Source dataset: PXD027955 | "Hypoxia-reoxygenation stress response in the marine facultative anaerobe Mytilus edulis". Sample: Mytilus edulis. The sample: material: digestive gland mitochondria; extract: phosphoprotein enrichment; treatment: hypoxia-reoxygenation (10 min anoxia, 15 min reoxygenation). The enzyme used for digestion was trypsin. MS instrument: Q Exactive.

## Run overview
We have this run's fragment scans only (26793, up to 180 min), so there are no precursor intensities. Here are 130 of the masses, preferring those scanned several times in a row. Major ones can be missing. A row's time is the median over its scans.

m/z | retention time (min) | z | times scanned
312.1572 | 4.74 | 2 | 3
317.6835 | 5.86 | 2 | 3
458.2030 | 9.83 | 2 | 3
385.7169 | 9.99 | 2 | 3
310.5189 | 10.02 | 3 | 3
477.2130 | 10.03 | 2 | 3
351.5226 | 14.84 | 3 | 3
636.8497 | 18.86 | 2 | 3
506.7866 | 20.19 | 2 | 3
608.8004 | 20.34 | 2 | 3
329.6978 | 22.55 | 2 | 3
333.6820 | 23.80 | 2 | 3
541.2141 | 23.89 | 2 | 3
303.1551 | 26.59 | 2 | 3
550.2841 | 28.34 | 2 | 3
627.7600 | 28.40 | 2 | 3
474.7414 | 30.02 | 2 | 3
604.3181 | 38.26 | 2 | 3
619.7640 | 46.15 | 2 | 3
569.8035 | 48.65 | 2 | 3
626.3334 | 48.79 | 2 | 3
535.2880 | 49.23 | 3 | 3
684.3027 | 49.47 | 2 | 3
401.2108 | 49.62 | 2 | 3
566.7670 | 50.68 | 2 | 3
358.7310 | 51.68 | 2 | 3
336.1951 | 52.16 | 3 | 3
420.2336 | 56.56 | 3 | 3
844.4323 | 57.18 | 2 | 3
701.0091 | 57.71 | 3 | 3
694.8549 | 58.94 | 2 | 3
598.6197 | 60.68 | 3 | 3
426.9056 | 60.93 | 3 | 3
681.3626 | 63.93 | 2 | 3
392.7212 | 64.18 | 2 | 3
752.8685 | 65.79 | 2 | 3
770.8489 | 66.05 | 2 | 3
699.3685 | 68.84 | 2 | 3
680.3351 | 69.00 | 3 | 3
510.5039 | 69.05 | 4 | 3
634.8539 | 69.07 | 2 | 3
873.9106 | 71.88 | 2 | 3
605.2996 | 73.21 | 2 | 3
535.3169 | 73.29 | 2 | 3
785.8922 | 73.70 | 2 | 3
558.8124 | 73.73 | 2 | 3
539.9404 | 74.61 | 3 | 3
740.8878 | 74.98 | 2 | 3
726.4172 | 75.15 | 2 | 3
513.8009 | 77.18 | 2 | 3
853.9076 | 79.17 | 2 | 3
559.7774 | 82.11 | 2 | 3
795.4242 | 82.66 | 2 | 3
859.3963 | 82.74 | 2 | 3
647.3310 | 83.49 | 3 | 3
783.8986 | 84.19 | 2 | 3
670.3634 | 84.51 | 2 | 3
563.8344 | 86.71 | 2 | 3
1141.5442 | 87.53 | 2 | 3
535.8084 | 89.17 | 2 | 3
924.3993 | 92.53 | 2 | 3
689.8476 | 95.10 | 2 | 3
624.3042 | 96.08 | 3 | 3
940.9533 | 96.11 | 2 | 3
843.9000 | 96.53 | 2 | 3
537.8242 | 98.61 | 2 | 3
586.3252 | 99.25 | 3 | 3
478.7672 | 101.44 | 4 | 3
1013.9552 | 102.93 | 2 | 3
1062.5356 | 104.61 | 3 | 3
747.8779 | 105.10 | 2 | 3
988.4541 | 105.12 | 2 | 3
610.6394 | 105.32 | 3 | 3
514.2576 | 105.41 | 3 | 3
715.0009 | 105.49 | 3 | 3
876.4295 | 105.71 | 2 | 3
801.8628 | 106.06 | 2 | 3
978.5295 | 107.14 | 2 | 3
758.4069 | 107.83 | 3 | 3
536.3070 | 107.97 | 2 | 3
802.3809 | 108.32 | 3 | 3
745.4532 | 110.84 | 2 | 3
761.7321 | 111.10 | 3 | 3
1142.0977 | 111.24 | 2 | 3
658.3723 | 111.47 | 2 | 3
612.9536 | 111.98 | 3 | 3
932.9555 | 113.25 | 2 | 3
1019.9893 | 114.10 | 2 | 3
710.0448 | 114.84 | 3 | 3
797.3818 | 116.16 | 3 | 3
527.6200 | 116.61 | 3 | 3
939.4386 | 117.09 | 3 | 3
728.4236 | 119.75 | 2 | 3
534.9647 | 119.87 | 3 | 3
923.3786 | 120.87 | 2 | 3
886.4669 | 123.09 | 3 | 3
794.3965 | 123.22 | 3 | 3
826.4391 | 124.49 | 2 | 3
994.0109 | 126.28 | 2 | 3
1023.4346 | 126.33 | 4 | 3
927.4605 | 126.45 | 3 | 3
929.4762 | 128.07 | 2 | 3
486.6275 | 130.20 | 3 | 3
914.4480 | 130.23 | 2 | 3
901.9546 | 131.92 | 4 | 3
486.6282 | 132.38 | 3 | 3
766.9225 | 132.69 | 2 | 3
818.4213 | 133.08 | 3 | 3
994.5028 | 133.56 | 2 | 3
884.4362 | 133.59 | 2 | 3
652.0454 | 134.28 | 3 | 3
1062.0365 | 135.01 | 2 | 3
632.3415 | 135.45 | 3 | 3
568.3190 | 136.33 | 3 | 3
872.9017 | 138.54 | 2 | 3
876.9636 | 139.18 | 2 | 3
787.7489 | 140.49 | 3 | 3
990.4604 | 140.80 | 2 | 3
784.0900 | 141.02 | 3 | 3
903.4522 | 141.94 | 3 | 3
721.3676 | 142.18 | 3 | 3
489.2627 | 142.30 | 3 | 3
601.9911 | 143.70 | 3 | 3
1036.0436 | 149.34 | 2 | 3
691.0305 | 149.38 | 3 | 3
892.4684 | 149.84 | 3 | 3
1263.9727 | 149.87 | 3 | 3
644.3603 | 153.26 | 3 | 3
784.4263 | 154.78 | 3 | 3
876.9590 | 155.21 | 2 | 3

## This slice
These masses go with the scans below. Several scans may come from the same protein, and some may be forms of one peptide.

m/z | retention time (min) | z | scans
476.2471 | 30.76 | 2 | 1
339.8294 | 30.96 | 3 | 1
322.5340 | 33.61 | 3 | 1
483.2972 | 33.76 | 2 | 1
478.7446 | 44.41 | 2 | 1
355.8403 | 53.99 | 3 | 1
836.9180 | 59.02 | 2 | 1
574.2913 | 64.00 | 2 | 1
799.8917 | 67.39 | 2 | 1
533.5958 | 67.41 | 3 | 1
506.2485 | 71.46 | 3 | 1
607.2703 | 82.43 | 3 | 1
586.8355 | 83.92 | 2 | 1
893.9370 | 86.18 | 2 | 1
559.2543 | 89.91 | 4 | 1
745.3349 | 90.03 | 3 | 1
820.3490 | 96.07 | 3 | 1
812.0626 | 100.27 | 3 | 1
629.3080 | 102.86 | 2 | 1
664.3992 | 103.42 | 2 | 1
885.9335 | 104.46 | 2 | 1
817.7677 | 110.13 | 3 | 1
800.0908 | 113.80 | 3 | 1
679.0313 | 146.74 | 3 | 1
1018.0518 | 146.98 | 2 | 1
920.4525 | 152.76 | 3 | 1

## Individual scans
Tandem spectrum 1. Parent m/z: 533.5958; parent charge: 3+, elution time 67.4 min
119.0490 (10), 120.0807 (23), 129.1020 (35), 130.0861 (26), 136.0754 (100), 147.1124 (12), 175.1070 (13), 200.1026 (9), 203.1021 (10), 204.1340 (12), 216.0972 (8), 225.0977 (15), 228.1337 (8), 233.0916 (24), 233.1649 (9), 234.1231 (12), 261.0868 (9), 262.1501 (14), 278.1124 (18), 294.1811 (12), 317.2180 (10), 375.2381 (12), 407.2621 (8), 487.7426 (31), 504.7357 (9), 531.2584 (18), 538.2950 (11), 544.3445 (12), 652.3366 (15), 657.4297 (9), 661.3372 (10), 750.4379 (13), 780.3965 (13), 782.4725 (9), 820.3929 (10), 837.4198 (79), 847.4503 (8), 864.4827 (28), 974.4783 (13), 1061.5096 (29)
Peptide: YNFLSHGQNYISR [secure, 99%]
Source protein: 1,4-alpha-glucan branching enzyme (MEDL_23370, A0A8S3RKR2)
What each peak is:
119.0490 10 n/a
120.0807 23 imm. F
129.1020 35 n/a
130.0861 26 n/a
136.0754 100 imm. Y
147.1124 12 n/a
175.1070 13 n/a
200.1026 9 n/a
203.1021 10 n/a
204.1340 12 n/a
216.0972 8 n/a
225.0977 15 internal SH
228.1337 8 n/a
233.0916 24 n/a
233.1649 9 n/a
234.1231 12 n/a
261.0868 9 b2-NH3
262.1501 14 y2
278.1124 18 b2
294.1811 12 n/a
317.2180 10 n/a
375.2381 12 y3
407.2621 8 n/a
487.7426 31 y8 2+
504.7357 9 n/a
531.2584 18 y9 2+
538.2950 11 y4
544.3445 12 n/a
652.3366 15 y5
657.4297 9 n/a
661.3372 10 y11 2+
750.4379 13 n/a
780.3965 13 y6
782.4725 9 n/a
820.3929 10 y7-NH3
837.4198 79 y7
847.4503 8 n/a
864.4827 28 n/a
974.4783 13 y8
1061.5096 29 y9

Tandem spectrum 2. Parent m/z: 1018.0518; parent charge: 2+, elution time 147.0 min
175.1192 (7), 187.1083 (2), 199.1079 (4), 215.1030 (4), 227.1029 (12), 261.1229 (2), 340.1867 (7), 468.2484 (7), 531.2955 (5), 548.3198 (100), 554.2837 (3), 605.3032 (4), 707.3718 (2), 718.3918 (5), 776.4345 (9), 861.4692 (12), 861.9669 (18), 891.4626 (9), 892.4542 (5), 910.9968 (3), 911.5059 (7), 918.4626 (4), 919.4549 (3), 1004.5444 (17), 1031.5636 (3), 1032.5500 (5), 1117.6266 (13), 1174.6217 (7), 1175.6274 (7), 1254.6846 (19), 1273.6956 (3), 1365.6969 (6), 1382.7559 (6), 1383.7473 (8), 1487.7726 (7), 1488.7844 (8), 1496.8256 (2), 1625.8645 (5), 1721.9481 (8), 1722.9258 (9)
Peptide: VDVPEIQHLLDLDPYLR [secure, 99%]
Source protein: 1,4-alpha-glucan branching enzyme (MEDL_23370, A0A8S3RKR2)
What each peak is:
175.1192 7 y1
187.1083 2 a2
199.1079 4 internal PE-CO
215.1030 4 b2
227.1029 12 internal PE
261.1229 2 internal PY
340.1867 7 internal PEI
468.2484 7 internal PEIQ
531.2955 5 y4-NH3
548.3198 100 y4
554.2837 3 n/a
605.3032 4 internal PEIQH
707.3718 2 n/a
718.3918 5 internal PEIQHL
776.4345 9 y6
861.4692 12 y14 2+
861.9669 18 y14 2+ M+1
891.4626 9 y7
892.4542 5 n/a
910.9968 3 y15 2+
911.5059 7 n/a
918.4626 4 b8
919.4549 3 n/a
1004.5444 17 y8
1031.5636 3 b9
1032.5500 5 n/a
1117.6266 13 y9
1174.6217 7 n/a
1175.6274 7 n/a
1254.6846 19 y10
1273.6956 3 n/a
1365.6969 6 y11-NH3
1382.7559 6 y11
1383.7473 8 y11 M+1
1487.7726 7 b13
1488.7844 8 b13 M+1
1496.8256 2 n/a
1625.8645 5 n/a
1721.9481 8 y14
1722.9258 9 n/a

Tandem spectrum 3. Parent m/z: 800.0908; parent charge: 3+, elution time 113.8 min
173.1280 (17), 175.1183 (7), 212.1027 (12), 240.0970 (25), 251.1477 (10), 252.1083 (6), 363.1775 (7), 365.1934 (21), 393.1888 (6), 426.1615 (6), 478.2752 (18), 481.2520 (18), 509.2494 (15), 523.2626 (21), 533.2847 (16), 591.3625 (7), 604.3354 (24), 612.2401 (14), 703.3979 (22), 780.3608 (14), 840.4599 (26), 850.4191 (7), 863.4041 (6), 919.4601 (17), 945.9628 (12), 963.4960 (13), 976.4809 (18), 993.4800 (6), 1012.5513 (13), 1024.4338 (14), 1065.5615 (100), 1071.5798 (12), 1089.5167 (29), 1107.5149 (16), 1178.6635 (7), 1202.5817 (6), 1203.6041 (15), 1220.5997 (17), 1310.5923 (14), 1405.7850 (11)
Peptide: EQADWLLHNIIPQHVSEQLK [probable, 90%]
Source protein: Adenylate cyclase type 9 (MEDL_18127, A0A8S3RER8)
What each peak is:
173.1280 17 n/a
175.1183 7 n/a
212.1027 12 n/a
240.0970 25 b2-H2O
251.1477 10 n/a
252.1083 6 internal HN
363.1775 7 internal PQH
365.1934 21 internal LHN
393.1888 6 n/a
426.1615 6 b4-H2O
478.2752 18 internal LLHN
481.2520 18 n/a
509.2494 15 n/a
523.2626 21 n/a
533.2847 16 y9 2+
591.3625 7 n/a
604.3354 24 y5
612.2401 14 b5-H2O
703.3979 22 y6
780.3608 14 n/a
840.4599 26 y7
850.4191 7 n/a
863.4041 6 n/a
919.4601 17 n/a
945.9628 12 n/a
963.4960 13 n/a
976.4809 18 n/a
993.4800 6 b8
1012.5513 13 n/a
1024.4338 14 n/a
1065.5615 100 y9
1071.5798 12 n/a
1089.5167 29 b9-H2O
1107.5149 16 b9
1178.6635 7 y10
1202.5817 6 b10-H2O
1203.6041 15 n/a
1220.5997 17 b10
1310.5923 14 n/a
1405.7850 11 y12

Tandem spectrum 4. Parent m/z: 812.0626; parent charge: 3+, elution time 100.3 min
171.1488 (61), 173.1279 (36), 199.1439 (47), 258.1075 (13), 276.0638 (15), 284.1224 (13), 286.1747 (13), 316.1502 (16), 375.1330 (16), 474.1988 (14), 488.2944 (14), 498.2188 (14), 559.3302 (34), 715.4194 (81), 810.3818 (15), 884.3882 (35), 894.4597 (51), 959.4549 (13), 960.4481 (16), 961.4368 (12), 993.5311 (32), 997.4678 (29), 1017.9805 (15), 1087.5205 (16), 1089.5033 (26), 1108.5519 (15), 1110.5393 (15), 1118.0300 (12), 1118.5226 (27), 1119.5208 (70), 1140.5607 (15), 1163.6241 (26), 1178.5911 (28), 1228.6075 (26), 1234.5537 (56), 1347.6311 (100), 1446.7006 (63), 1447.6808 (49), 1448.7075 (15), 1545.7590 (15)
Peptide: VVSLDVDC[Carbamidomethyl]VVLDC[Carbamidomethyl]EDGVAANRK via the M+1 peak [secure, 99%]
Source protein: Citramalyl-CoA lyase, mitochondrial (MEDL_57689, A0A8S3US95)
What each peak is:
171.1488 61 a2
173.1279 36 n/a
199.1439 47 b2
258.1075 13 n/a
276.0638 15 internal DC[Carbamidomethyl]
284.1224 13 n/a
286.1747 13 b3
316.1502 16 internal SLD
375.1330 16 internal VDC[Carbamidomethyl]
474.1988 14 internal VDC[Carbamidomethyl]V
488.2944 14 y4
498.2188 14 n/a
559.3302 34 y5
715.4194 81 y7
810.3818 15 n/a
884.3882 35 n/a
894.4597 51 n/a
959.4549 13 n/a
960.4481 16 y17 2+
961.4368 12 n/a
993.5311 32 n/a
997.4678 29 n/a
1017.9805 15 n/a
1087.5205 16 n/a
1089.5033 26 n/a
1108.5519 15 n/a
1110.5393 15 n/a
1118.0300 12 y20 2+
1118.5226 27 y20 2+ M+1
1119.5208 70 y10
1140.5607 15 n/a
1163.6241 26 n/a
1178.5911 28 n/a
1228.6075 26 n/a
1234.5537 56 y11
1347.6311 100 y12
1446.7006 63 y13
1447.6808 49 n/a
1448.7075 15 n/a
1545.7590 15 y14

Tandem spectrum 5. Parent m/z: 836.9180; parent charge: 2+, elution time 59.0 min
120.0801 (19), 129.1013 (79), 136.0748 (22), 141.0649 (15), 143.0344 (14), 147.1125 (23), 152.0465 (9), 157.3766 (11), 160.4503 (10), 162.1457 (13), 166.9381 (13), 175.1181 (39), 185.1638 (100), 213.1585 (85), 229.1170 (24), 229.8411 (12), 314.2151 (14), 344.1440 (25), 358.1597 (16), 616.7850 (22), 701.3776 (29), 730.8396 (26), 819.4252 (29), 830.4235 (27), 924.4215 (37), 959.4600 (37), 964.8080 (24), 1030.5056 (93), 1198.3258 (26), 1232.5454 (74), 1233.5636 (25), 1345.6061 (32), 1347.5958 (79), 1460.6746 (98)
Peptide: LVLDSDAEEFGGHKR [secure, 99%]
Source protein: 1,4-alpha-glucan branching enzyme (MEDL_23370, A0A8S3RKR2)
What each peak is:
120.0801 19 imm. F
129.1013 79 n/a
136.0748 22 n/a
141.0649 15 n/a
143.0344 14 n/a
147.1125 23 n/a
152.0465 9 n/a
157.3766 11 n/a
160.4503 10 n/a
162.1457 13 n/a
166.9381 13 n/a
175.1181 39 y1
185.1638 100 a2
213.1585 85 b2
229.1170 24 internal LD
229.8411 12 n/a
314.2151 14 n/a
344.1440 25 n/a
358.1597 16 n/a
616.7850 22 y11 2+
701.3776 29 y6
730.8396 26 y13 2+
819.4252 29 n/a
830.4235 27 y7
924.4215 37 n/a
959.4600 37 y8
964.8080 24 n/a
1030.5056 93 y9
1198.3258 26 n/a
1232.5454 74 y11
1233.5636 25 b12
1345.6061 32 n/a
1347.5958 79 y12
1460.6746 98 y13

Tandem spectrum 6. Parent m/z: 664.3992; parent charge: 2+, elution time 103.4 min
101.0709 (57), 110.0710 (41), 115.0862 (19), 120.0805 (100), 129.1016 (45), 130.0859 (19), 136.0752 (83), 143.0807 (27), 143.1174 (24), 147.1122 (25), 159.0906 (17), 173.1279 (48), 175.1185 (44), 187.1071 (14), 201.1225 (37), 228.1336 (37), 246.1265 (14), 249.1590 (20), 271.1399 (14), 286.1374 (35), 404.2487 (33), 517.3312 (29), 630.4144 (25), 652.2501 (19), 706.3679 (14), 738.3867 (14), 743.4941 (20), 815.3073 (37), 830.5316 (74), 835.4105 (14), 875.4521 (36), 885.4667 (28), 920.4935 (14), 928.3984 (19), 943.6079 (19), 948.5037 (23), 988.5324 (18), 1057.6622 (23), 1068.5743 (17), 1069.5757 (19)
Peptide: AAQNLSILLGSIK [secure, 99%]
Source protein: DIAPH2 (MEDL_45948, A0A8S3TI76)
What each peak is:
101.0709 57 imm. Q
110.0710 41 n/a
115.0862 19 a2
120.0805 100 n/a
129.1016 45 y1-H2O
130.0859 19 y1-NH3
136.0752 83 n/a
143.0807 27 b2
143.1174 24 n/a
147.1122 25 y1
159.0906 17 n/a
173.1279 48 n/a
175.1185 44 n/a
187.1071 14 n/a
201.1225 37 n/a
228.1336 37 n/a
246.1265 14 n/a
249.1590 20 n/a
271.1399 14 b3
286.1374 35 n/a
404.2487 33 y4
517.3312 29 y5
630.4144 25 y6
652.2501 19 n/a
706.3679 14 n/a
738.3867 14 n/a
743.4941 20 y7
815.3073 37 n/a
830.5316 74 y8
835.4105 14 n/a
875.4521 36 n/a
885.4667 28 n/a
920.4935 14 n/a
928.3984 19 n/a
943.6079 19 y9
948.5037 23 n/a
988.5324 18 n/a
1057.6622 23 y10
1068.5743 17 n/a
1069.5757 19 n/a

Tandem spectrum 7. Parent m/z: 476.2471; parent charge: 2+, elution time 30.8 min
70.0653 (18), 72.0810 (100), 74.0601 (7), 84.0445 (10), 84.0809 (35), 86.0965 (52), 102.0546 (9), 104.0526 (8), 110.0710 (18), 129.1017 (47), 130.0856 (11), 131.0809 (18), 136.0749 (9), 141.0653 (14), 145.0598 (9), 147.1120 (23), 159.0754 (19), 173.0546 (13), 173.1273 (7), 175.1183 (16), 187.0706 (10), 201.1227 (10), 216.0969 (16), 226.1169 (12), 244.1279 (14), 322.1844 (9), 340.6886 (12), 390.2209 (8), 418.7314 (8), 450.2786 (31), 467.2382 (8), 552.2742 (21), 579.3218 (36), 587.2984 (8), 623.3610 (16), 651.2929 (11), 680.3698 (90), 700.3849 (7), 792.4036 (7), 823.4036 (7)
Peptide: EAATEKFR [probable, 90%]
Source protein: DNAJC25 (MEDL_3925, A0A8S3PXL5)
What each peak is:
70.0653 18 n/a
72.0810 100 n/a
74.0601 7 imm. T
84.0445 10 imm. E-H2O
84.0809 35 imm. K-NH3
86.0965 52 n/a
102.0546 9 a1
104.0526 8 n/a
110.0710 18 n/a
129.1017 47 n/a
130.0856 11 n/a
131.0809 18 n/a
136.0749 9 n/a
141.0653 14 n/a
145.0598 9 n/a
147.1120 23 n/a
159.0754 19 n/a
173.0546 13 n/a
173.1273 7 n/a
175.1183 16 y1
187.0706 10 n/a
201.1227 10 n/a
216.0969 16 n/a
226.1169 12 n/a
244.1279 14 a3
322.1844 9 y2
340.6886 12 y5 2+
390.2209 8 n/a
418.7314 8 n/a
450.2786 31 y3
467.2382 8 prec-H2O 2+
552.2742 21 n/a
579.3218 36 y4
587.2984 8 n/a
623.3610 16 n/a
651.2929 11 n/a
680.3698 90 y5
700.3849 7 n/a
792.4036 7 n/a
823.4036 7 n/a

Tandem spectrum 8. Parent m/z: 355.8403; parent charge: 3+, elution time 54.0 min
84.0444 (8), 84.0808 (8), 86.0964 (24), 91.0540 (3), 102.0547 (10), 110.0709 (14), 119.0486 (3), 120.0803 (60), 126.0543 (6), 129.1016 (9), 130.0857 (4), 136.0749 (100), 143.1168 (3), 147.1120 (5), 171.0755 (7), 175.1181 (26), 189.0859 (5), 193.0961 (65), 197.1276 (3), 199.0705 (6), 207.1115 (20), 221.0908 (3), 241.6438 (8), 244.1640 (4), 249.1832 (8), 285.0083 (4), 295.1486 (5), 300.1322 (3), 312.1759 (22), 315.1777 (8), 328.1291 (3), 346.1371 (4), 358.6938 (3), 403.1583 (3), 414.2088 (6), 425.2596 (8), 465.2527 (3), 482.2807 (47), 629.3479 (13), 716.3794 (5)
Peptide: GYESFGLHR [secure, 99%]
Source protein: 1,4-alpha-glucan branching enzyme (MEDL_23370, A0A8S3RKR2)
What each peak is:
84.0444 8 imm. E-H2O
84.0808 8 n/a
86.0964 24 imm. L/I
91.0540 3 n/a
102.0547 10 imm. E
110.0709 14 imm. H
119.0486 3 n/a
120.0803 60 imm. F
126.0543 6 n/a
129.1016 9 n/a
130.0857 4 n/a
136.0749 100 imm. Y
143.1168 3 n/a
147.1120 5 n/a
171.0755 7 n/a
175.1181 26 y1
189.0859 5 n/a
193.0961 65 a2
197.1276 3 n/a
199.0705 6 n/a
207.1115 20 n/a
221.0908 3 b2
241.6438 8 y4 2+
244.1640 4 n/a
249.1832 8 n/a
285.0083 4 n/a
295.1486 5 y2-NH3
300.1322 3 n/a
312.1759 22 y2
315.1777 8 y5 2+
328.1291 3 n/a
346.1371 4 n/a
358.6938 3 y6 2+
403.1583 3 n/a
414.2088 6 y7-H2O 2+
425.2596 8 y3
465.2527 3 y4-NH3
482.2807 47 y4
629.3479 13 y5
716.3794 5 y6

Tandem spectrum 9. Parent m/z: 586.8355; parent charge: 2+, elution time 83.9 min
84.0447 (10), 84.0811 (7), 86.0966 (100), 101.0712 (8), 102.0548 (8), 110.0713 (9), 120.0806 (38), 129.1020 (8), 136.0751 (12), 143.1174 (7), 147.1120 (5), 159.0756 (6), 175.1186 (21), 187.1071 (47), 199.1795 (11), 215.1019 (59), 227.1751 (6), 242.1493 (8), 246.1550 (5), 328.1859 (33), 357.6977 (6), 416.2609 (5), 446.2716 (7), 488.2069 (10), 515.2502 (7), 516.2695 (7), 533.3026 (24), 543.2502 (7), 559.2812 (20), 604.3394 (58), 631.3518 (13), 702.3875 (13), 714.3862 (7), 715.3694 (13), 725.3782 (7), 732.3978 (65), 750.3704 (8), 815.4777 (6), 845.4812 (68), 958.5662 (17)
Peptide: DVILQASSLAR [secure, 99%]
Source protein: Citramalyl-CoA lyase, mitochondrial (MEDL_57689, A0A8S3US95)
What each peak is:
84.0447 10 imm. Q-NH3
84.0811 7 n/a
86.0966 100 imm. L/I
101.0712 8 imm. Q
102.0548 8 n/a
110.0713 9 n/a
120.0806 38 n/a
129.1020 8 n/a
136.0751 12 n/a
143.1174 7 n/a
147.1120 5 n/a
159.0756 6 internal AS
175.1186 21 y1
187.1071 47 a2
199.1795 11 internal IL-CO
215.1019 59 b2
227.1751 6 internal IL
242.1493 8 internal LQ
246.1550 5 y2
328.1859 33 b3
357.6977 6 y7-H2O 2+
416.2609 5 n/a
446.2716 7 y4
488.2069 10 n/a
515.2502 7 n/a
516.2695 7 n/a
533.3026 24 y5
543.2502 7 n/a
559.2812 20 n/a
604.3394 58 y6
631.3518 13 n/a
702.3875 13 n/a
714.3862 7 y7-H2O
715.3694 13 y7-NH3
725.3782 7 n/a
732.3978 65 y7
750.3704 8 n/a
815.4777 6 n/a
845.4812 68 y8
958.5662 17 y9

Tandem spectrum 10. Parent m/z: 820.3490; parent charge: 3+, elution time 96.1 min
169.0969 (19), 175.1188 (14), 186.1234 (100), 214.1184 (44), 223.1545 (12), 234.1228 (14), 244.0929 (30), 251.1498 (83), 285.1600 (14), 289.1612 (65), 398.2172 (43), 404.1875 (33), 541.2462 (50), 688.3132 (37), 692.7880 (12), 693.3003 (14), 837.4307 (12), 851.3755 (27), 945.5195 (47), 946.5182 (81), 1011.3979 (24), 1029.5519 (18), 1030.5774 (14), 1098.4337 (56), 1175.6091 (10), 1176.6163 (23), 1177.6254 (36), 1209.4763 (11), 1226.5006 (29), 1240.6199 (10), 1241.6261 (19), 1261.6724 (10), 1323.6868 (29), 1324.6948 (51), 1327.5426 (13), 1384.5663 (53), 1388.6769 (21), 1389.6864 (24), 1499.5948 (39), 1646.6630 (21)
Peptide: NVADGLNEFDGTQSC[Carbamidomethyl]YFHDGGR [secure, 99%]
Source protein: 1,4-alpha-glucan branching enzyme (MEDL_23370, A0A8S3RKR2)
What each peak is:
169.0969 19 n/a
175.1188 14 y1
186.1234 100 a2
214.1184 44 b2
223.1545 12 n/a
234.1228 14 n/a
244.0929 30 internal NE
251.1498 83 n/a
285.1600 14 n/a
289.1612 65 y3
398.2172 43 n/a
404.1875 33 y4
541.2462 50 y5
688.3132 37 y6
692.7880 12 y12 2+
693.3003 14 n/a
837.4307 12 n/a
851.3755 27 y7
945.5195 47 n/a
946.5182 81 n/a
1011.3979 24 y8
1029.5519 18 n/a
1030.5774 14 n/a
1098.4337 56 y9
1175.6091 10 n/a
1176.6163 23 n/a
1177.6254 36 n/a
1209.4763 11 y10-NH3
1226.5006 29 y10
1240.6199 10 n/a
1241.6261 19 n/a
1261.6724 10 n/a
1323.6868 29 n/a
1324.6948 51 n/a
1327.5426 13 y11
1384.5663 53 y12
1388.6769 21 n/a
1389.6864 24 n/a
1499.5948 39 y13
1646.6630 21 y14

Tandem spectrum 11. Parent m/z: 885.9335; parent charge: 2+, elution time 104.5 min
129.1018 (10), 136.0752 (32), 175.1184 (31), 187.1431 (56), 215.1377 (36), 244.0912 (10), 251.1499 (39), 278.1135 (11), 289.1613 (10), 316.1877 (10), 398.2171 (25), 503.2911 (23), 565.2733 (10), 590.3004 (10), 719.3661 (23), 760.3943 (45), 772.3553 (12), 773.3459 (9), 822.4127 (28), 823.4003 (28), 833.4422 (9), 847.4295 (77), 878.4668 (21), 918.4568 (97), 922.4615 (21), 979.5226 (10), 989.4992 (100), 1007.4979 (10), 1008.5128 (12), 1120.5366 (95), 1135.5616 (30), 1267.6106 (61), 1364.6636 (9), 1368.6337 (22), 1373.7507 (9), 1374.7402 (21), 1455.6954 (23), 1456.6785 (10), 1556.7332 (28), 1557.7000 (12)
Peptide: TITSTFMAASGLNDVSR [secure, 99%]
Source protein: Adenylate cyclase type 9 (MEDL_18127, A0A8S3RER8)
What each peak is:
129.1018 10 n/a
136.0752 32 n/a
175.1184 31 y1
187.1431 56 a2
215.1377 36 b2
244.0912 10 n/a
251.1499 39 n/a
278.1135 11 n/a
289.1613 10 n/a
316.1877 10 b3
398.2171 25 n/a
503.2911 23 n/a
565.2733 10 n/a
590.3004 10 y5
719.3661 23 n/a
760.3943 45 y7
772.3553 12 n/a
773.3459 9 n/a
822.4127 28 n/a
823.4003 28 n/a
833.4422 9 n/a
847.4295 77 y8
878.4668 21 n/a
918.4568 97 y9
922.4615 21 n/a
979.5226 10 n/a
989.4992 100 y10
1007.4979 10 n/a
1008.5128 12 n/a
1120.5366 95 y11
1135.5616 30 n/a
1267.6106 61 y12
1364.6636 9 n/a
1368.6337 22 y13
1373.7507 9 n/a
1374.7402 21 n/a
1455.6954 23 y14
1456.6785 10 n/a
1556.7332 28 y15
1557.7000 12 n/a

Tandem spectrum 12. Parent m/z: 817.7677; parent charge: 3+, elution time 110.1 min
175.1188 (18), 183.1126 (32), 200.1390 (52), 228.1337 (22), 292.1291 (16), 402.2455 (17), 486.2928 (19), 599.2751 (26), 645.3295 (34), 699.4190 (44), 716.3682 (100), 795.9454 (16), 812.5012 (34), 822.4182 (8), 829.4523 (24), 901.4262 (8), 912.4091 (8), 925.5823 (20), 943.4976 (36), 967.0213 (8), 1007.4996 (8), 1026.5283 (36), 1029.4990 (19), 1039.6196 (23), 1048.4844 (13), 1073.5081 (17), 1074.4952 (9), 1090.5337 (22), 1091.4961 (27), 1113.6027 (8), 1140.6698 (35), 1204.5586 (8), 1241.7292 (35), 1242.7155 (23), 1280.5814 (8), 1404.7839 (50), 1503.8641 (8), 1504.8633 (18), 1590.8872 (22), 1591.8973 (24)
Peptide: QVYQDNLSVYTTNLLGRPLEK [secure, 99%]
Source protein: EXOC1 (MEDL_20355, A0A8S3RGS6)
What each peak is:
175.1188 18 n/a
183.1126 32 n/a
200.1390 52 a2
228.1337 22 b2
292.1291 16 internal YQ
402.2455 17 n/a
486.2928 19 y4
599.2751 26 n/a
645.3295 34 n/a
699.4190 44 y6
716.3682 100 n/a
795.9454 16 y14 2+
812.5012 34 y7
822.4182 8 n/a
829.4523 24 n/a
901.4262 8 n/a
912.4091 8 n/a
925.5823 20 y8
943.4976 36 n/a
967.0213 8 y17 2+
1007.4996 8 n/a
1026.5283 36 n/a
1029.4990 19 b9-H2O
1039.6196 23 y9
1048.4844 13 n/a
1073.5081 17 n/a
1074.4952 9 n/a
1090.5337 22 n/a
1091.4961 27 n/a
1113.6027 8 n/a
1140.6698 35 y10
1204.5586 8 n/a
1241.7292 35 y11
1242.7155 23 n/a
1280.5814 8 n/a
1404.7839 50 y12
1503.8641 8 y13
1504.8633 18 n/a
1590.8872 22 y14
1591.8973 24 y14 M+1

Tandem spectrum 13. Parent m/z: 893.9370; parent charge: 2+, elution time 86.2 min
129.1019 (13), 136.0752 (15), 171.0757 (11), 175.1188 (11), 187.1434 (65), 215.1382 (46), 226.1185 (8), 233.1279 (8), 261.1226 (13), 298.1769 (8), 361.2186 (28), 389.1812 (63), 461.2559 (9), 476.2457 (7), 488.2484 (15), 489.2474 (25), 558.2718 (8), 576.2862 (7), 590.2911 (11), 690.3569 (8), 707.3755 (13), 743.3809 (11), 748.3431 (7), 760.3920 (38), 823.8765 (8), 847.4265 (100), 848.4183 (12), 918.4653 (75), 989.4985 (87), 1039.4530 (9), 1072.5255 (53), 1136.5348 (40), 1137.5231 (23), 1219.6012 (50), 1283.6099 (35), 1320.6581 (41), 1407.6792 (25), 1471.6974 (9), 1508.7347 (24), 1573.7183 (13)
Relative to scan 11, this peptide measures about 16.01 Da heavier. Shared peaks include scan 11's b2, y1, y5, y7, y8, y9 and y10. Moved by the same mass: scan 11's y11 to 1136.5348, y12 to 1283.6099, y14 to 1471.6974.
Peptide: TITSTFM[Oxidation]AASGLNDVSR [secure, 99%]
Source protein: Adenylate cyclase type 9 (MEDL_18127, A0A8S3RER8)
What each peak is:
129.1019 13 n/a
136.0752 15 n/a
171.0757 11 n/a
175.1188 11 y1
187.1434 65 a2
215.1382 46 b2
226.1185 8 n/a
233.1279 8 n/a
261.1226 13 n/a
298.1769 8 b3-H2O
361.2186 28 y3
389.1812 63 n/a
461.2559 9 n/a
476.2457 7 y4
488.2484 15 n/a
489.2474 25 n/a
558.2718 8 n/a
576.2862 7 n/a
590.2911 11 y5
690.3569 8 n/a
707.3755 13 n/a
743.3809 11 n/a
748.3431 7 n/a
760.3920 38 y7
823.8765 8 n/a
847.4265 100 y8
848.4183 12 n/a
918.4653 75 y9
989.4985 87 y10
1039.4530 9 n/a
1072.5255 53 n/a
1136.5348 40 y11
1137.5231 23 n/a
1219.6012 50 y12-CH4SO
1283.6099 35 y12
1320.6581 41 y13-CH4SO
1407.6792 25 y14-CH4SO
1471.6974 9 y14
1508.7347 24 y15-CH4SO
1573.7183 13 n/a

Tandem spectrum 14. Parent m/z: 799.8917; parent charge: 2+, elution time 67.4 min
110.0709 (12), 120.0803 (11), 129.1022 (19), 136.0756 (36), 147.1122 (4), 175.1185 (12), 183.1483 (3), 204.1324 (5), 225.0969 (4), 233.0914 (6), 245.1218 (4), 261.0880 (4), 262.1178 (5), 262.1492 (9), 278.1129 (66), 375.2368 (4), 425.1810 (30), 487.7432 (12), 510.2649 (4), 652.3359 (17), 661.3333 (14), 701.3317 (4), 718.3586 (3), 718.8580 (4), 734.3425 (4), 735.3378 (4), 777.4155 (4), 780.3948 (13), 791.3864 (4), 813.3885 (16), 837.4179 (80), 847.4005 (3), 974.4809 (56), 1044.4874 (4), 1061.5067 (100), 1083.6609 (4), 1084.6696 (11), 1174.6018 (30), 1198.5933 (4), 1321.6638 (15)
The same neutral mass as scan 1, at another charge and at about the same time. Recurring here: scan 1's y3, y5, y6, y7, y8, y8 2+, y9 and y11 2+.
Peptide: YNFLSHGQNYISR [secure, 99%]
Source protein: 1,4-alpha-glucan branching enzyme (MEDL_23370, A0A8S3RKR2)
What each peak is:
110.0709 12 imm. H
120.0803 11 imm. F
129.1022 19 n/a
136.0756 36 imm. Y
147.1122 4 n/a
175.1185 12 y1
183.1483 3 n/a
204.1324 5 n/a
225.0969 4 internal SH
233.0914 6 n/a
245.1218 4 y2-NH3
261.0880 4 b2-NH3
262.1178 5 internal NF
262.1492 9 y2
278.1129 66 b2
375.2368 4 y3
425.1810 30 b3
487.7432 12 y8 2+
510.2649 4 n/a
652.3359 17 y5
661.3333 14 y11 2+
701.3317 4 n/a
718.3586 3 y12 2+
718.8580 4 y12 2+ M+1
734.3425 4 n/a
735.3378 4 n/a
777.4155 4 n/a
780.3948 13 y6
791.3864 4 prec-NH3 2+
813.3885 16 n/a
837.4179 80 y7
847.4005 3 n/a
974.4809 56 y8
1044.4874 4 y9-NH3
1061.5067 100 y9
1083.6609 4 n/a
1084.6696 11 n/a
1174.6018 30 y10
1198.5933 4 n/a
1321.6638 15 y11

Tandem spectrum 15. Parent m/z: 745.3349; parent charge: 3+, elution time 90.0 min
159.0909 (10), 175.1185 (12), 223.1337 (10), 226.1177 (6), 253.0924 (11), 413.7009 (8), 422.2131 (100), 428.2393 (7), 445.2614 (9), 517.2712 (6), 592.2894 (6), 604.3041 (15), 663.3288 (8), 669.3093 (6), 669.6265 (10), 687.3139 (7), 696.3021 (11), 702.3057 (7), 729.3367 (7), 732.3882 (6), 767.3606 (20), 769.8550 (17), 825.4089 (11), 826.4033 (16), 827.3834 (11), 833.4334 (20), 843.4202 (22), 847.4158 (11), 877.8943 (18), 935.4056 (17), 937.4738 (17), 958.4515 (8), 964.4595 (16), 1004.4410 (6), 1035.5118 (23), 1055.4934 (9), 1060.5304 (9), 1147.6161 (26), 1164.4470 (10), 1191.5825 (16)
Peptide: LNHDTDFFTANDPWDNRR [probable, 90%]
Source protein: 1,4-alpha-glucan branching enzyme (MEDL_23370, A0A8S3RKR2)
What each peak is:
159.0909 10 imm. W
175.1185 12 y1
223.1337 10 y3 2+
226.1177 6 n/a
253.0924 11 internal HD
413.7009 8 y6-NH3 2+
422.2131 100 y6 2+
428.2393 7 y3-NH3
445.2614 9 y3
517.2712 6 n/a
592.2894 6 n/a
604.3041 15 n/a
663.3288 8 n/a
669.3093 6 internal PWDNR
669.6265 10 y16 3+
687.3139 7 y11-H2O 2+
696.3021 11 b6
702.3057 7 n/a
729.3367 7 y5-NH3
732.3882 6 n/a
767.3606 20 n/a
769.8550 17 y12 2+
825.4089 11 y6-H2O
826.4033 16 y6-NH3
827.3834 11 y13 2+
833.4334 20 n/a
843.4202 22 y6
847.4158 11 n/a
877.8943 18 y14 2+
935.4056 17 y15 2+
937.4738 17 n/a
958.4515 8 y7
964.4595 16 n/a
1004.4410 6 n/a
1035.5118 23 n/a
1055.4934 9 n/a
1060.5304 9 n/a
1147.6161 26 n/a
1164.4470 10 n/a
1191.5825 16 n/a

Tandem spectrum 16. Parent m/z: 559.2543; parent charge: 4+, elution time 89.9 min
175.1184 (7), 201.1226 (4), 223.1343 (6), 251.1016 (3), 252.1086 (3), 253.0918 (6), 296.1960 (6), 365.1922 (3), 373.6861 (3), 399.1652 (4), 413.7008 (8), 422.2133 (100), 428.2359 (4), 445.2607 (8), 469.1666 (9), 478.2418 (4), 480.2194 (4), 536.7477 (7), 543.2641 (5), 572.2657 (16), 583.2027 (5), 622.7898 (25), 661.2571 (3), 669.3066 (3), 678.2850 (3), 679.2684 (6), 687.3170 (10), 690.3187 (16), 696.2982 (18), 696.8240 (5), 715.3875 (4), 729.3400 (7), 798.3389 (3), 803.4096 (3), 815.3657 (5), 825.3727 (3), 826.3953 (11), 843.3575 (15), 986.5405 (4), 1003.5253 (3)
The same neutral mass as scan 15, in a different charge state and at about the same time. Shared peaks include scan 15's b6, y1, y3, y3 2+ and y6 2+.
Peptide: LNHDTDFFTANDPWDNRR [secure, 99%]
Source protein: 1,4-alpha-glucan branching enzyme (MEDL_23370, A0A8S3RKR2)
What each peak is:
175.1184 7 y1
201.1226 4 n/a
223.1343 6 y3 2+
251.1016 3 n/a
252.1086 3 internal NH
253.0918 6 internal HD
296.1960 6 n/a
365.1922 3 b3
373.6861 3 y5 2+
399.1652 4 internal DPW
413.7008 8 y6-NH3 2+
422.2133 100 y6 2+
428.2359 4 y3-NH3
445.2607 8 y3
469.1666 9 internal HDTD
478.2418 4 n/a
480.2194 4 b4
536.7477 7 y8 2+
543.2641 5 y4-NH3
572.2657 16 y9 2+
583.2027 5 n/a
622.7898 25 y10 2+
661.2571 3 n/a
669.3066 3 internal PWDNR
678.2850 3 b6-H2O
679.2684 6 b6-NH3
687.3170 10 y11-H2O 2+
690.3187 16 n/a
696.2982 18 b6
696.8240 5 n/a
715.3875 4 n/a
729.3400 7 y5-NH3
798.3389 3 n/a
803.4096 3 n/a
815.3657 5 a7
825.3727 3 n/a
826.3953 11 y6-NH3
843.3575 15 b7
986.5405 4 n/a
1003.5253 3 n/a

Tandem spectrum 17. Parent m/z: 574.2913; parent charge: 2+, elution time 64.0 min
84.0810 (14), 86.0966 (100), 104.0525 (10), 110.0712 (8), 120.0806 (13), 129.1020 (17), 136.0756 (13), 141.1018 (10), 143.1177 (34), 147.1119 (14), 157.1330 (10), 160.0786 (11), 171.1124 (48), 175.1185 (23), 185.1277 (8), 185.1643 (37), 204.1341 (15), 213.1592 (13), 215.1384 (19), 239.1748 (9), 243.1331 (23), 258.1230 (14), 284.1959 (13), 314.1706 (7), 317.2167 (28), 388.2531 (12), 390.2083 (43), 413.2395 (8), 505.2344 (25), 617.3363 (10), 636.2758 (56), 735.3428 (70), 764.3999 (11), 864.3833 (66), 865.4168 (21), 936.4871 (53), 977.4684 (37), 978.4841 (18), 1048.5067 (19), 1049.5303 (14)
Peptide: VALEVMDSQR [secure, 99%]
Source protein: Adenylate cyclase type 9 (MEDL_18127, A0A8S3RER8)
What each peak is:
84.0810 14 n/a
86.0966 100 imm. L/I
104.0525 10 imm. M
110.0712 8 n/a
120.0806 13 n/a
129.1020 17 n/a
136.0756 13 n/a
141.1018 10 n/a
143.1177 34 a2
147.1119 14 n/a
157.1330 10 internal AL-CO
160.0786 11 n/a
171.1124 48 b2
175.1185 23 y1
185.1277 8 internal AL
185.1643 37 n/a
204.1341 15 n/a
213.1592 13 n/a
215.1384 19 internal LE-CO
239.1748 9 n/a
243.1331 23 internal LE
258.1230 14 n/a
284.1959 13 b3
314.1706 7 internal ALE
317.2167 28 n/a
388.2531 12 n/a
390.2083 43 y3
413.2395 8 b4
505.2344 25 y4
617.3363 10 n/a
636.2758 56 y5
735.3428 70 y6
764.3999 11 n/a
864.3833 66 y7
865.4168 21 n/a
936.4871 53 n/a
977.4684 37 y8
978.4841 18 n/a
1048.5067 19 y9
1049.5303 14 n/a

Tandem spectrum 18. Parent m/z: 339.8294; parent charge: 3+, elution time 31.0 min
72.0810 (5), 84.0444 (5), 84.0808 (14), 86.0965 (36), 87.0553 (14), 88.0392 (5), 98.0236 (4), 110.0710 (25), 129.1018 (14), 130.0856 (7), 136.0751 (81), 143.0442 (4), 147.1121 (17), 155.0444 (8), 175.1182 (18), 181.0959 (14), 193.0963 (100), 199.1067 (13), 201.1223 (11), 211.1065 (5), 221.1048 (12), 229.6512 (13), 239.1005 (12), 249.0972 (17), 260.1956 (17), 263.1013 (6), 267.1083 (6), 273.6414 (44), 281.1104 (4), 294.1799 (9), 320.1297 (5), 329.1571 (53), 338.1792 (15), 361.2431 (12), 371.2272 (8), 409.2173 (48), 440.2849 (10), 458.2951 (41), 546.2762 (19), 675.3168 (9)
Peptide: NDLEHAYR [secure, 99%]
Source protein: Adenylate cyclase type 9 (MEDL_18127, A0A8S3RER8)
What each peak is:
72.0810 5 n/a
84.0444 5 imm. E-H2O
84.0808 14 n/a
86.0965 36 imm. L/I
87.0553 14 a1
88.0392 5 imm. D
98.0236 4 n/a
110.0710 25 imm. H
129.1018 14 n/a
130.0856 7 n/a
136.0751 81 imm. Y
143.0442 4 n/a
147.1121 17 n/a
155.0444 8 n/a
175.1182 18 y1
181.0959 14 n/a
193.0963 100 n/a
199.1067 13 n/a
201.1223 11 n/a
211.1065 5 n/a
221.1048 12 n/a
229.6512 13 n/a
239.1005 12 n/a
249.0972 17 internal EH-H2O
260.1956 17 n/a
263.1013 6 n/a
267.1083 6 internal EH
273.6414 44 y4 2+
281.1104 4 n/a
294.1799 9 n/a
320.1297 5 n/a
329.1571 53 y5-H2O 2+
338.1792 15 y2
361.2431 12 n/a
371.2272 8 n/a
409.2173 48 y3
440.2849 10 n/a
458.2951 41 n/a
546.2762 19 y4
675.3168 9 y5

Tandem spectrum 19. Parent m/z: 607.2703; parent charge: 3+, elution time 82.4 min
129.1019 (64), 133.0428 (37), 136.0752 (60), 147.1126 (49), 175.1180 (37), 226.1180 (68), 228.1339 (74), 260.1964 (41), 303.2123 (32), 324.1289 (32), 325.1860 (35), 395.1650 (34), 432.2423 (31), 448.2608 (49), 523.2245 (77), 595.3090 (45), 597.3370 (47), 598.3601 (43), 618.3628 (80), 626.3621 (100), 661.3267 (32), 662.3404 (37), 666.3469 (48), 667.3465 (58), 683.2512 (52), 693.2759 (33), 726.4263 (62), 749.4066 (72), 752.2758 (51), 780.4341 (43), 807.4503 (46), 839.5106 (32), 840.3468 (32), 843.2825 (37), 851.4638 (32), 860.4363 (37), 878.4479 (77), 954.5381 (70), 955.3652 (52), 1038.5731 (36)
Peptide: ADHAQC[Carbamidomethyl]C[Carbamidomethyl]VEMGLGMIK [secure, 99%]
Source protein: Adenylate cyclase type 9 (MEDL_18127, A0A8S3RER8)
What each peak is:
129.1019 64 y1-H2O
133.0428 37 imm. C(cam)
136.0752 60 n/a
147.1126 49 y1
175.1180 37 n/a
226.1180 68 n/a
228.1339 74 internal GLG
260.1964 41 y2
303.2123 32 n/a
324.1289 32 b3
325.1860 35 n/a
395.1650 34 b4
432.2423 31 n/a
448.2608 49 y4
523.2245 77 b5
595.3090 45 n/a
597.3370 47 n/a
598.3601 43 n/a
618.3628 80 y6
626.3621 100 n/a
661.3267 32 n/a
662.3404 37 n/a
666.3469 48 n/a
667.3465 58 n/a
683.2512 52 b6
693.2759 33 n/a
726.4263 62 n/a
749.4066 72 y7
752.2758 51 n/a
780.4341 43 n/a
807.4503 46 n/a
839.5106 32 n/a
840.3468 32 n/a
843.2825 37 b7
851.4638 32 n/a
860.4363 37 y8-H2O
878.4479 77 y8
954.5381 70 n/a
955.3652 52 n/a
1038.5731 36 n/a

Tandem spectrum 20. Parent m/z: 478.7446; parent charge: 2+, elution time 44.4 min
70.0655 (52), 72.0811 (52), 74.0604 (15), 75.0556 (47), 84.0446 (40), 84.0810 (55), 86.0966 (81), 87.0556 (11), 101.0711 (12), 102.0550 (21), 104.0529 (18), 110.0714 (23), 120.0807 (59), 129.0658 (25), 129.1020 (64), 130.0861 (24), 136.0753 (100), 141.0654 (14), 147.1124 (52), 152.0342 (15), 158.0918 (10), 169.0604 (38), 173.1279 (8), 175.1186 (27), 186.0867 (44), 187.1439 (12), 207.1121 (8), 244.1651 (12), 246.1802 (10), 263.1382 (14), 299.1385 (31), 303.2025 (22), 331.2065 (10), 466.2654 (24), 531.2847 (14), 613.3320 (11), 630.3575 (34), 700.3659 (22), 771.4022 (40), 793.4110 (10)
Peptide: GQASFYGVK [secure, 99%]
Source protein: BTB domain-containing protein (MEDL_69109, A0A8S3VSS4)
What each peak is:
70.0655 52 n/a
72.0811 52 imm. V
74.0604 15 n/a
75.0556 47 n/a
84.0446 40 imm. Q-NH3
84.0810 55 imm. K-NH3
86.0966 81 n/a
87.0556 11 n/a
101.0711 12 imm. Q
102.0550 21 n/a
104.0529 18 n/a
110.0714 23 n/a
120.0807 59 imm. F
129.0658 25 n/a
129.1020 64 y1-H2O
130.0861 24 y1-NH3
136.0753 100 imm. Y
141.0654 14 n/a
147.1124 52 y1
152.0342 15 n/a
158.0918 10 a2
169.0604 38 b2-NH3
173.1279 8 n/a
175.1186 27 n/a
186.0867 44 b2
187.1439 12 n/a
207.1121 8 n/a
244.1651 12 n/a
246.1802 10 y2
263.1382 14 n/a
299.1385 31 n/a
303.2025 22 y3
331.2065 10 n/a
466.2654 24 y4
531.2847 14 n/a
613.3320 11 y5
630.3575 34 n/a
700.3659 22 y6
771.4022 40 y7
793.4110 10 n/a

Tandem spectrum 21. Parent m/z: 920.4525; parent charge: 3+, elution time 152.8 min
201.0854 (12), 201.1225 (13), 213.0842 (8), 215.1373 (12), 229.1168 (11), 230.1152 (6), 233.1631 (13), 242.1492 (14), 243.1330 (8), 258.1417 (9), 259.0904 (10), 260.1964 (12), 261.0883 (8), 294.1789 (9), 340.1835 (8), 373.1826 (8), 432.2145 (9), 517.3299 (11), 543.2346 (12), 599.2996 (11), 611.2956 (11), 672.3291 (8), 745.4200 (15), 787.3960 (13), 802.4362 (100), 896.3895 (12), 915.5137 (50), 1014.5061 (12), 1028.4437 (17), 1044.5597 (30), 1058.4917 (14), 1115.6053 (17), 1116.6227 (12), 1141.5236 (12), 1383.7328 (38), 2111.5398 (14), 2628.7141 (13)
Peptide: FLSSESYVDIMEELAELGNNSGLIK via the M+1 peak [probable, 90%]
Source protein: BTB domain-containing protein (MEDL_69109, A0A8S3VSS4)
What each peak is:
201.0854 12 internal AE
201.1225 13 internal LS
213.0842 8 n/a
215.1373 12 internal EL-CO
229.1168 11 internal DI
230.1152 6 n/a
233.1631 13 a2
242.1492 14 n/a
243.1330 8 internal EL
258.1417 9 internal SGL
259.0904 10 internal EE
260.1964 12 y2
261.0883 8 internal ME
294.1789 9 n/a
340.1835 8 n/a
373.1826 8 n/a
432.2145 9 n/a
517.3299 11 y5
543.2346 12 n/a
599.2996 11 n/a
611.2956 11 n/a
672.3291 8 n/a
745.4200 15 y7
787.3960 13 n/a
802.4362 100 y8
896.3895 12 n/a
915.5137 50 y9
1014.5061 12 n/a
1028.4437 17 b9
1044.5597 30 y10
1058.4917 14 n/a
1115.6053 17 y11
1116.6227 12 n/a
1141.5236 12 b10
1383.7328 38 n/a
2111.5398 14 n/a
2628.7141 13 n/a

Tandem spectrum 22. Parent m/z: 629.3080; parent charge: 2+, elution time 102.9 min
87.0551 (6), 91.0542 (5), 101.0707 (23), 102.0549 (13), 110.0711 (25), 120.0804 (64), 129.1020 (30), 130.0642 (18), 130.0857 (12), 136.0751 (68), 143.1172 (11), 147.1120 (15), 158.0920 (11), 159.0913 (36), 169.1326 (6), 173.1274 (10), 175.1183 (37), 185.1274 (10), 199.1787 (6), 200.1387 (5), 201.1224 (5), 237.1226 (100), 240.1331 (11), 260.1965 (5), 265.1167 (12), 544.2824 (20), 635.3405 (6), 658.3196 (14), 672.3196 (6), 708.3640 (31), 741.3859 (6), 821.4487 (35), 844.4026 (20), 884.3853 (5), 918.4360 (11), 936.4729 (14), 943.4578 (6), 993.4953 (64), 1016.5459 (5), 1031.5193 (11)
Peptide: TYGDLGSELFR [secure, 99%]
Source protein: COR domain-containing protein (MEDL_15108, A0A8S3QZY8)
What each peak is:
87.0551 6 n/a
91.0542 5 n/a
101.0707 23 n/a
102.0549 13 imm. E
110.0711 25 n/a
120.0804 64 imm. F
129.1020 30 n/a
130.0642 18 n/a
130.0857 12 n/a
136.0751 68 imm. Y
143.1172 11 n/a
147.1120 15 n/a
158.0920 11 y1-NH3
159.0913 36 n/a
169.1326 6 n/a
173.1274 10 n/a
175.1183 37 y1
185.1274 10 n/a
199.1787 6 n/a
200.1387 5 n/a
201.1224 5 n/a
237.1226 100 a2
240.1331 11 n/a
260.1965 5 n/a
265.1167 12 b2
544.2824 20 n/a
635.3405 6 n/a
658.3196 14 n/a
672.3196 6 n/a
708.3640 31 y6
741.3859 6 n/a
821.4487 35 y7
844.4026 20 n/a
884.3853 5 n/a
918.4360 11 n/a
936.4729 14 y8
943.4578 6 n/a
993.4953 64 y9
1016.5459 5 n/a
1031.5193 11 n/a

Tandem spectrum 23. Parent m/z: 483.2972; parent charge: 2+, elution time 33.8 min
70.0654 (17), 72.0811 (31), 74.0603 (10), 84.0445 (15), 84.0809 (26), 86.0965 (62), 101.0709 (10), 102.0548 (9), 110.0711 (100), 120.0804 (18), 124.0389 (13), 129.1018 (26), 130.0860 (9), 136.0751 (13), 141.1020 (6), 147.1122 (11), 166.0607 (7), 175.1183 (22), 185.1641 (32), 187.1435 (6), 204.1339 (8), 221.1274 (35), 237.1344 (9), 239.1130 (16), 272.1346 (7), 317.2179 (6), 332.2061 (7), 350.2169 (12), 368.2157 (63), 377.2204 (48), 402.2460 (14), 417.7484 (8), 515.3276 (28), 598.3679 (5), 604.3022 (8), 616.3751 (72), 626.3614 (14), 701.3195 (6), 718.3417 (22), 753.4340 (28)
Peptide: LVHTLINR [secure, 99%]
Source protein: 1,4-alpha-glucan branching enzyme (MEDL_23370, A0A8S3RKR2)
What each peak is:
70.0654 17 n/a
72.0811 31 imm. V
74.0603 10 imm. T
84.0445 15 n/a
84.0809 26 n/a
86.0965 62 imm. L/I
101.0709 10 n/a
102.0548 9 n/a
110.0711 100 imm. H
120.0804 18 n/a
124.0389 13 n/a
129.1018 26 n/a
130.0860 9 n/a
136.0751 13 n/a
141.1020 6 n/a
147.1122 11 n/a
166.0607 7 n/a
175.1183 22 y1
185.1641 32 a2
187.1435 6 n/a
204.1339 8 n/a
221.1274 35 n/a
237.1344 9 internal VH
239.1130 16 internal HT
272.1346 7 y2-NH3
317.2179 6 n/a
332.2061 7 b3-H2O
350.2169 12 b3
368.2157 63 y6-H2O 2+
377.2204 48 y6 2+
402.2460 14 y3
417.7484 8 y7-H2O 2+
515.3276 28 y4
598.3679 5 y5-H2O
604.3022 8 n/a
616.3751 72 y5
626.3614 14 n/a
701.3195 6 n/a
718.3417 22 n/a
753.4340 28 y6

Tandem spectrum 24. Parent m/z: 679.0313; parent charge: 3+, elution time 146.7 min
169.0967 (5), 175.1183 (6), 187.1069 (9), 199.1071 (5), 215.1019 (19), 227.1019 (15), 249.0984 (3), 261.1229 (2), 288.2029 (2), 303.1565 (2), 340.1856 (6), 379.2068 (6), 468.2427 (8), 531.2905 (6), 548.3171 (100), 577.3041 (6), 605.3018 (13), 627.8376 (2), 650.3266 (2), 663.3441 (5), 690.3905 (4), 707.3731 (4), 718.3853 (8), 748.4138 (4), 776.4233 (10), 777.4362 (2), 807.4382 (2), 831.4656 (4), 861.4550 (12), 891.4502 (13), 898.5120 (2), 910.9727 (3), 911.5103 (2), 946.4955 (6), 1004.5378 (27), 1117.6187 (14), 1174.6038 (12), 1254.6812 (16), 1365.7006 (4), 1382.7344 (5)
The same neutral mass as scan 2, in a different charge state and at about the same time. Recurring here: that scan's y4, y6, y7, y8, y9, y10, y11 and y14 2+.
Peptide: VDVPEIQHLLDLDPYLR [secure, 99%]
Source protein: 1,4-alpha-glucan branching enzyme (MEDL_23370, A0A8S3RKR2)
What each peak is:
169.0967 5 n/a
175.1183 6 y1
187.1069 9 a2
199.1071 5 internal PE-CO
215.1019 19 b2
227.1019 15 internal PE
249.0984 3 n/a
261.1229 2 internal PY
288.2029 2 y2
303.1565 2 n/a
340.1856 6 internal PEI
379.2068 6 internal IQH
468.2427 8 internal PEIQ
531.2905 6 y4-NH3
548.3171 100 y4
577.3041 6 n/a
605.3018 13 internal PEIQH
627.8376 2 y10 2+
650.3266 2 n/a
663.3441 5 y5
690.3905 4 n/a
707.3731 4 n/a
718.3853 8 internal PEIQHL
748.4138 4 y12 2+
776.4233 10 y6
777.4362 2 n/a
807.4382 2 n/a
831.4656 4 n/a
861.4550 12 y14 2+
891.4502 13 y7
898.5120 2 n/a
910.9727 3 n/a
911.5103 2 n/a
946.4955 6 n/a
1004.5378 27 y8
1117.6187 14 y9
1174.6038 12 n/a
1254.6812 16 y10
1365.7006 4 y11-NH3
1382.7344 5 y11

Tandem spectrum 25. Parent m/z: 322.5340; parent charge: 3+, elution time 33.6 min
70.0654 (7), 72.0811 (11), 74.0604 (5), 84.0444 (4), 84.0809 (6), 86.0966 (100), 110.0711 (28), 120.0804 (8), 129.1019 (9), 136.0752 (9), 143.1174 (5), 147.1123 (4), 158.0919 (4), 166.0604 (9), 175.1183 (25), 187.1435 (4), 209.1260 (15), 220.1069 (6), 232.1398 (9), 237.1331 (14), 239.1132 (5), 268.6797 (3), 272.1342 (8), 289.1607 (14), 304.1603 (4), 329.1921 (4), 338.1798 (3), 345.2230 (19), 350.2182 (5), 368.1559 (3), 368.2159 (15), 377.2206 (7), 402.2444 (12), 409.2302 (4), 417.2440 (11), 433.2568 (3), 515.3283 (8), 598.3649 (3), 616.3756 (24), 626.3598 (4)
Same neutral mass as scan 23, at another charge and at about the same time. Shared peaks include scan 23's b3, y1, y3, y4, y5 and y6 2+.
Peptide: LVHTLINR [secure, 99%]
Source protein: 1,4-alpha-glucan branching enzyme (MEDL_23370, A0A8S3RKR2)
What each peak is:
70.0654 7 n/a
72.0811 11 imm. V
74.0604 5 imm. T
84.0444 4 n/a
84.0809 6 n/a
86.0966 100 imm. L/I
110.0711 28 imm. H
120.0804 8 n/a
129.1019 9 n/a
136.0752 9 n/a
143.1174 5 n/a
147.1123 4 n/a
158.0919 4 y1-NH3
166.0604 9 n/a
175.1183 25 y1
187.1435 4 n/a
209.1260 15 n/a
220.1069 6 n/a
232.1398 9 n/a
237.1331 14 internal VH
239.1132 5 internal HT
268.6797 3 n/a
272.1342 8 y2-NH3
289.1607 14 y2
304.1603 4 n/a
329.1921 4 n/a
338.1798 3 internal VHT
345.2230 19 n/a
350.2182 5 b3
368.1559 3 n/a
368.2159 15 y6-H2O 2+
377.2206 7 y6 2+
402.2444 12 y3
409.2302 4 n/a
417.2440 11 n/a
433.2568 3 b4-H2O
515.3283 8 y4
598.3649 3 y5-H2O
616.3756 24 y5
626.3598 4 n/a

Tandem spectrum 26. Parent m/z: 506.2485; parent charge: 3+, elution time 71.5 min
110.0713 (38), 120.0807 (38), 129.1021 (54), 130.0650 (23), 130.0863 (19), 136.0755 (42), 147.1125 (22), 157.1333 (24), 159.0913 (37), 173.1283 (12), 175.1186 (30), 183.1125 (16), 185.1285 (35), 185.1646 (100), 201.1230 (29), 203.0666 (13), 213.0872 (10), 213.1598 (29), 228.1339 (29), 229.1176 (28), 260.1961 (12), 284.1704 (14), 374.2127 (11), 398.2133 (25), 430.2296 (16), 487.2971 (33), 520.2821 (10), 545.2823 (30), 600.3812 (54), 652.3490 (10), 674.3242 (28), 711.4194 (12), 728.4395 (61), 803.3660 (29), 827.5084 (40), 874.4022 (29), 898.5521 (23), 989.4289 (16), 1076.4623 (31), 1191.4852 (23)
Against scan 5, the neutral mass is about 156.10 Da lighter. Recurring here: that scan's b2. Shifted by that mass: scan 5's y6 to 545.2823 (y5 here), y7 to 674.3242 (y6 here), y8 to 803.3660 (y7 here), y9 to 874.4022 (y8 here), y11 to 1076.4623 (y10 here).
Peptide: LVLDSDAEEFGGHK [secure, 99%]
Source protein: 1,4-alpha-glucan branching enzyme (MEDL_23370, A0A8S3RKR2)
What each peak is:
110.0713 38 imm. H
120.0807 38 imm. F
129.1021 54 y1-H2O
130.0650 23 n/a
130.0863 19 y1-NH3
136.0755 42 n/a
147.1125 22 y1
157.1333 24 n/a
159.0913 37 n/a
173.1283 12 n/a
175.1186 30 n/a
183.1125 16 n/a
185.1285 35 n/a
185.1646 100 a2
201.1230 29 internal LD-CO
203.0666 13 internal DS
213.0872 10 n/a
213.1598 29 b2
228.1339 29 n/a
229.1176 28 internal LD
260.1961 12 n/a
284.1704 14 y2
374.2127 11 n/a
398.2133 25 y4
430.2296 16 n/a
487.2971 33 n/a
520.2821 10 n/a
545.2823 30 y5
600.3812 54 n/a
652.3490 10 n/a
674.3242 28 y6
711.4194 12 n/a
728.4395 61 n/a
803.3660 29 y7
827.5084 40 n/a
874.4022 29 y8
898.5521 23 n/a
989.4289 16 y9
1076.4623 31 y10
1191.4852 23 y11

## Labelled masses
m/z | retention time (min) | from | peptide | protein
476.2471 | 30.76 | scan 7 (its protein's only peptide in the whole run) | EAATEKFR | DNAJC25 (A0A8S3PXL5) (rests on one peptide)
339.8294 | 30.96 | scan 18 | NDLEHAYR | Adenylate cyclase type 9 (A0A8S3RER8)
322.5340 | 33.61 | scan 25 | LVHTLINR | 1,4-alpha-glucan branching enzyme (A0A8S3RKR2)
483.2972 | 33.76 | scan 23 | LVHTLINR | 1,4-alpha-glucan branching enzyme (A0A8S3RKR2)
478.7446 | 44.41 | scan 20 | GQASFYGVK | BTB domain-containing protein (A0A8S3VSS4)
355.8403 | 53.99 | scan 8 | GYESFGLHR | 1,4-alpha-glucan branching enzyme (A0A8S3RKR2)
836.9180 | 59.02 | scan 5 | LVLDSDAEEFGGHKR | 1,4-alpha-glucan branching enzyme (A0A8S3RKR2)
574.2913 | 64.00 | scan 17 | VALEVMDSQR | Adenylate cyclase type 9 (A0A8S3RER8)
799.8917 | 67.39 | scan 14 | YNFLSHGQNYISR | 1,4-alpha-glucan branching enzyme (A0A8S3RKR2)
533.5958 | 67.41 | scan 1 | YNFLSHGQNYISR | 1,4-alpha-glucan branching enzyme (A0A8S3RKR2)
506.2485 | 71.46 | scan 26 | LVLDSDAEEFGGHK | 1,4-alpha-glucan branching enzyme (A0A8S3RKR2)
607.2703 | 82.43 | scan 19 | ADHAQC[Carbamidomethyl]C[Carbamidomethyl]VEMGLGMIK | Adenylate cyclase type 9 (A0A8S3RER8)
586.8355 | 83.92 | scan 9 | DVILQASSLAR | Citramalyl-CoA lyase, mitochondrial (A0A8S3US95)
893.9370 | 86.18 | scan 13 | TITSTFM[Oxidation]AASGLNDVSR | Adenylate cyclase type 9 (A0A8S3RER8)
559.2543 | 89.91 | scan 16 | LNHDTDFFTANDPWDNRR | 1,4-alpha-glucan branching enzyme (A0A8S3RKR2)
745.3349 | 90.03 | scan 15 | LNHDTDFFTANDPWDNRR | 1,4-alpha-glucan branching enzyme (A0A8S3RKR2)
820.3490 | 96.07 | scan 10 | NVADGLNEFDGTQSC[Carbamidomethyl]YFHDGGR | 1,4-alpha-glucan branching enzyme (A0A8S3RKR2)
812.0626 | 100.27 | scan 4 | VVSLDVDC[Carbamidomethyl]VVLDC[Carbamidomethyl]EDGVAANRK via the M+1 peak | Citramalyl-CoA lyase, mitochondrial (A0A8S3US95)
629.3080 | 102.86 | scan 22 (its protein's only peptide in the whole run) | TYGDLGSELFR | COR domain-containing protein (A0A8S3QZY8) (rests on one peptide)
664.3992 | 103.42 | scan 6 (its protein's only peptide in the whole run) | AAQNLSILLGSIK | DIAPH2 (A0A8S3TI76) (rests on one peptide)
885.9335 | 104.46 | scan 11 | TITSTFMAASGLNDVSR | Adenylate cyclase type 9 (A0A8S3RER8)
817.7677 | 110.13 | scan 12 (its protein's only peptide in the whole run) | QVYQDNLSVYTTNLLGRPLEK | EXOC1 (A0A8S3RGS6) (rests on one peptide)
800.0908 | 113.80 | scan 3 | EQADWLLHNIIPQHVSEQLK | Adenylate cyclase type 9 (A0A8S3RER8)
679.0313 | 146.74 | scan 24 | VDVPEIQHLLDLDPYLR | 1,4-alpha-glucan branching enzyme (A0A8S3RKR2)
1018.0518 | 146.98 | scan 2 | VDVPEIQHLLDLDPYLR | 1,4-alpha-glucan branching enzyme (A0A8S3RKR2)
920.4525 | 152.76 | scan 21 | FLSSESYVDIMEELAELGNNSGLIK via the M+1 peak | BTB domain-containing protein (A0A8S3VSS4)

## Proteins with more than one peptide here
- Scans 1, 2, 5, 8, 10, 14, 15, 16, 23, 24, 25 and 26: 8 peptides of 1,4-alpha-glucan branching enzyme (MEDL_23370, A0A8S3RKR2). These scans cover residues 8-24, 57-65, 283-304, 448-455, 582-594 and 637-669 of its 688 residues.
- Scans 3, 11, 13, 17, 18 and 19: 5 peptides of Adenylate cyclase type 9 (MEDL_18127, A0A8S3RER8). These scans cover residues 274-283, 382-397, 668-675, 934-953 and 990-1006 of its 1132 residues.
- Scans 4 and 9: 2 peptides of Citramalyl-CoA lyase, mitochondrial (MEDL_57689, A0A8S3US95). These scans cover residues 159-180 and 278-288 of its 438 residues.
- Scans 20 and 21: 2 peptides of BTB domain-containing protein (MEDL_69109, A0A8S3VSS4). These scans cover residues 258-282 and 502-510 of its 549 residues.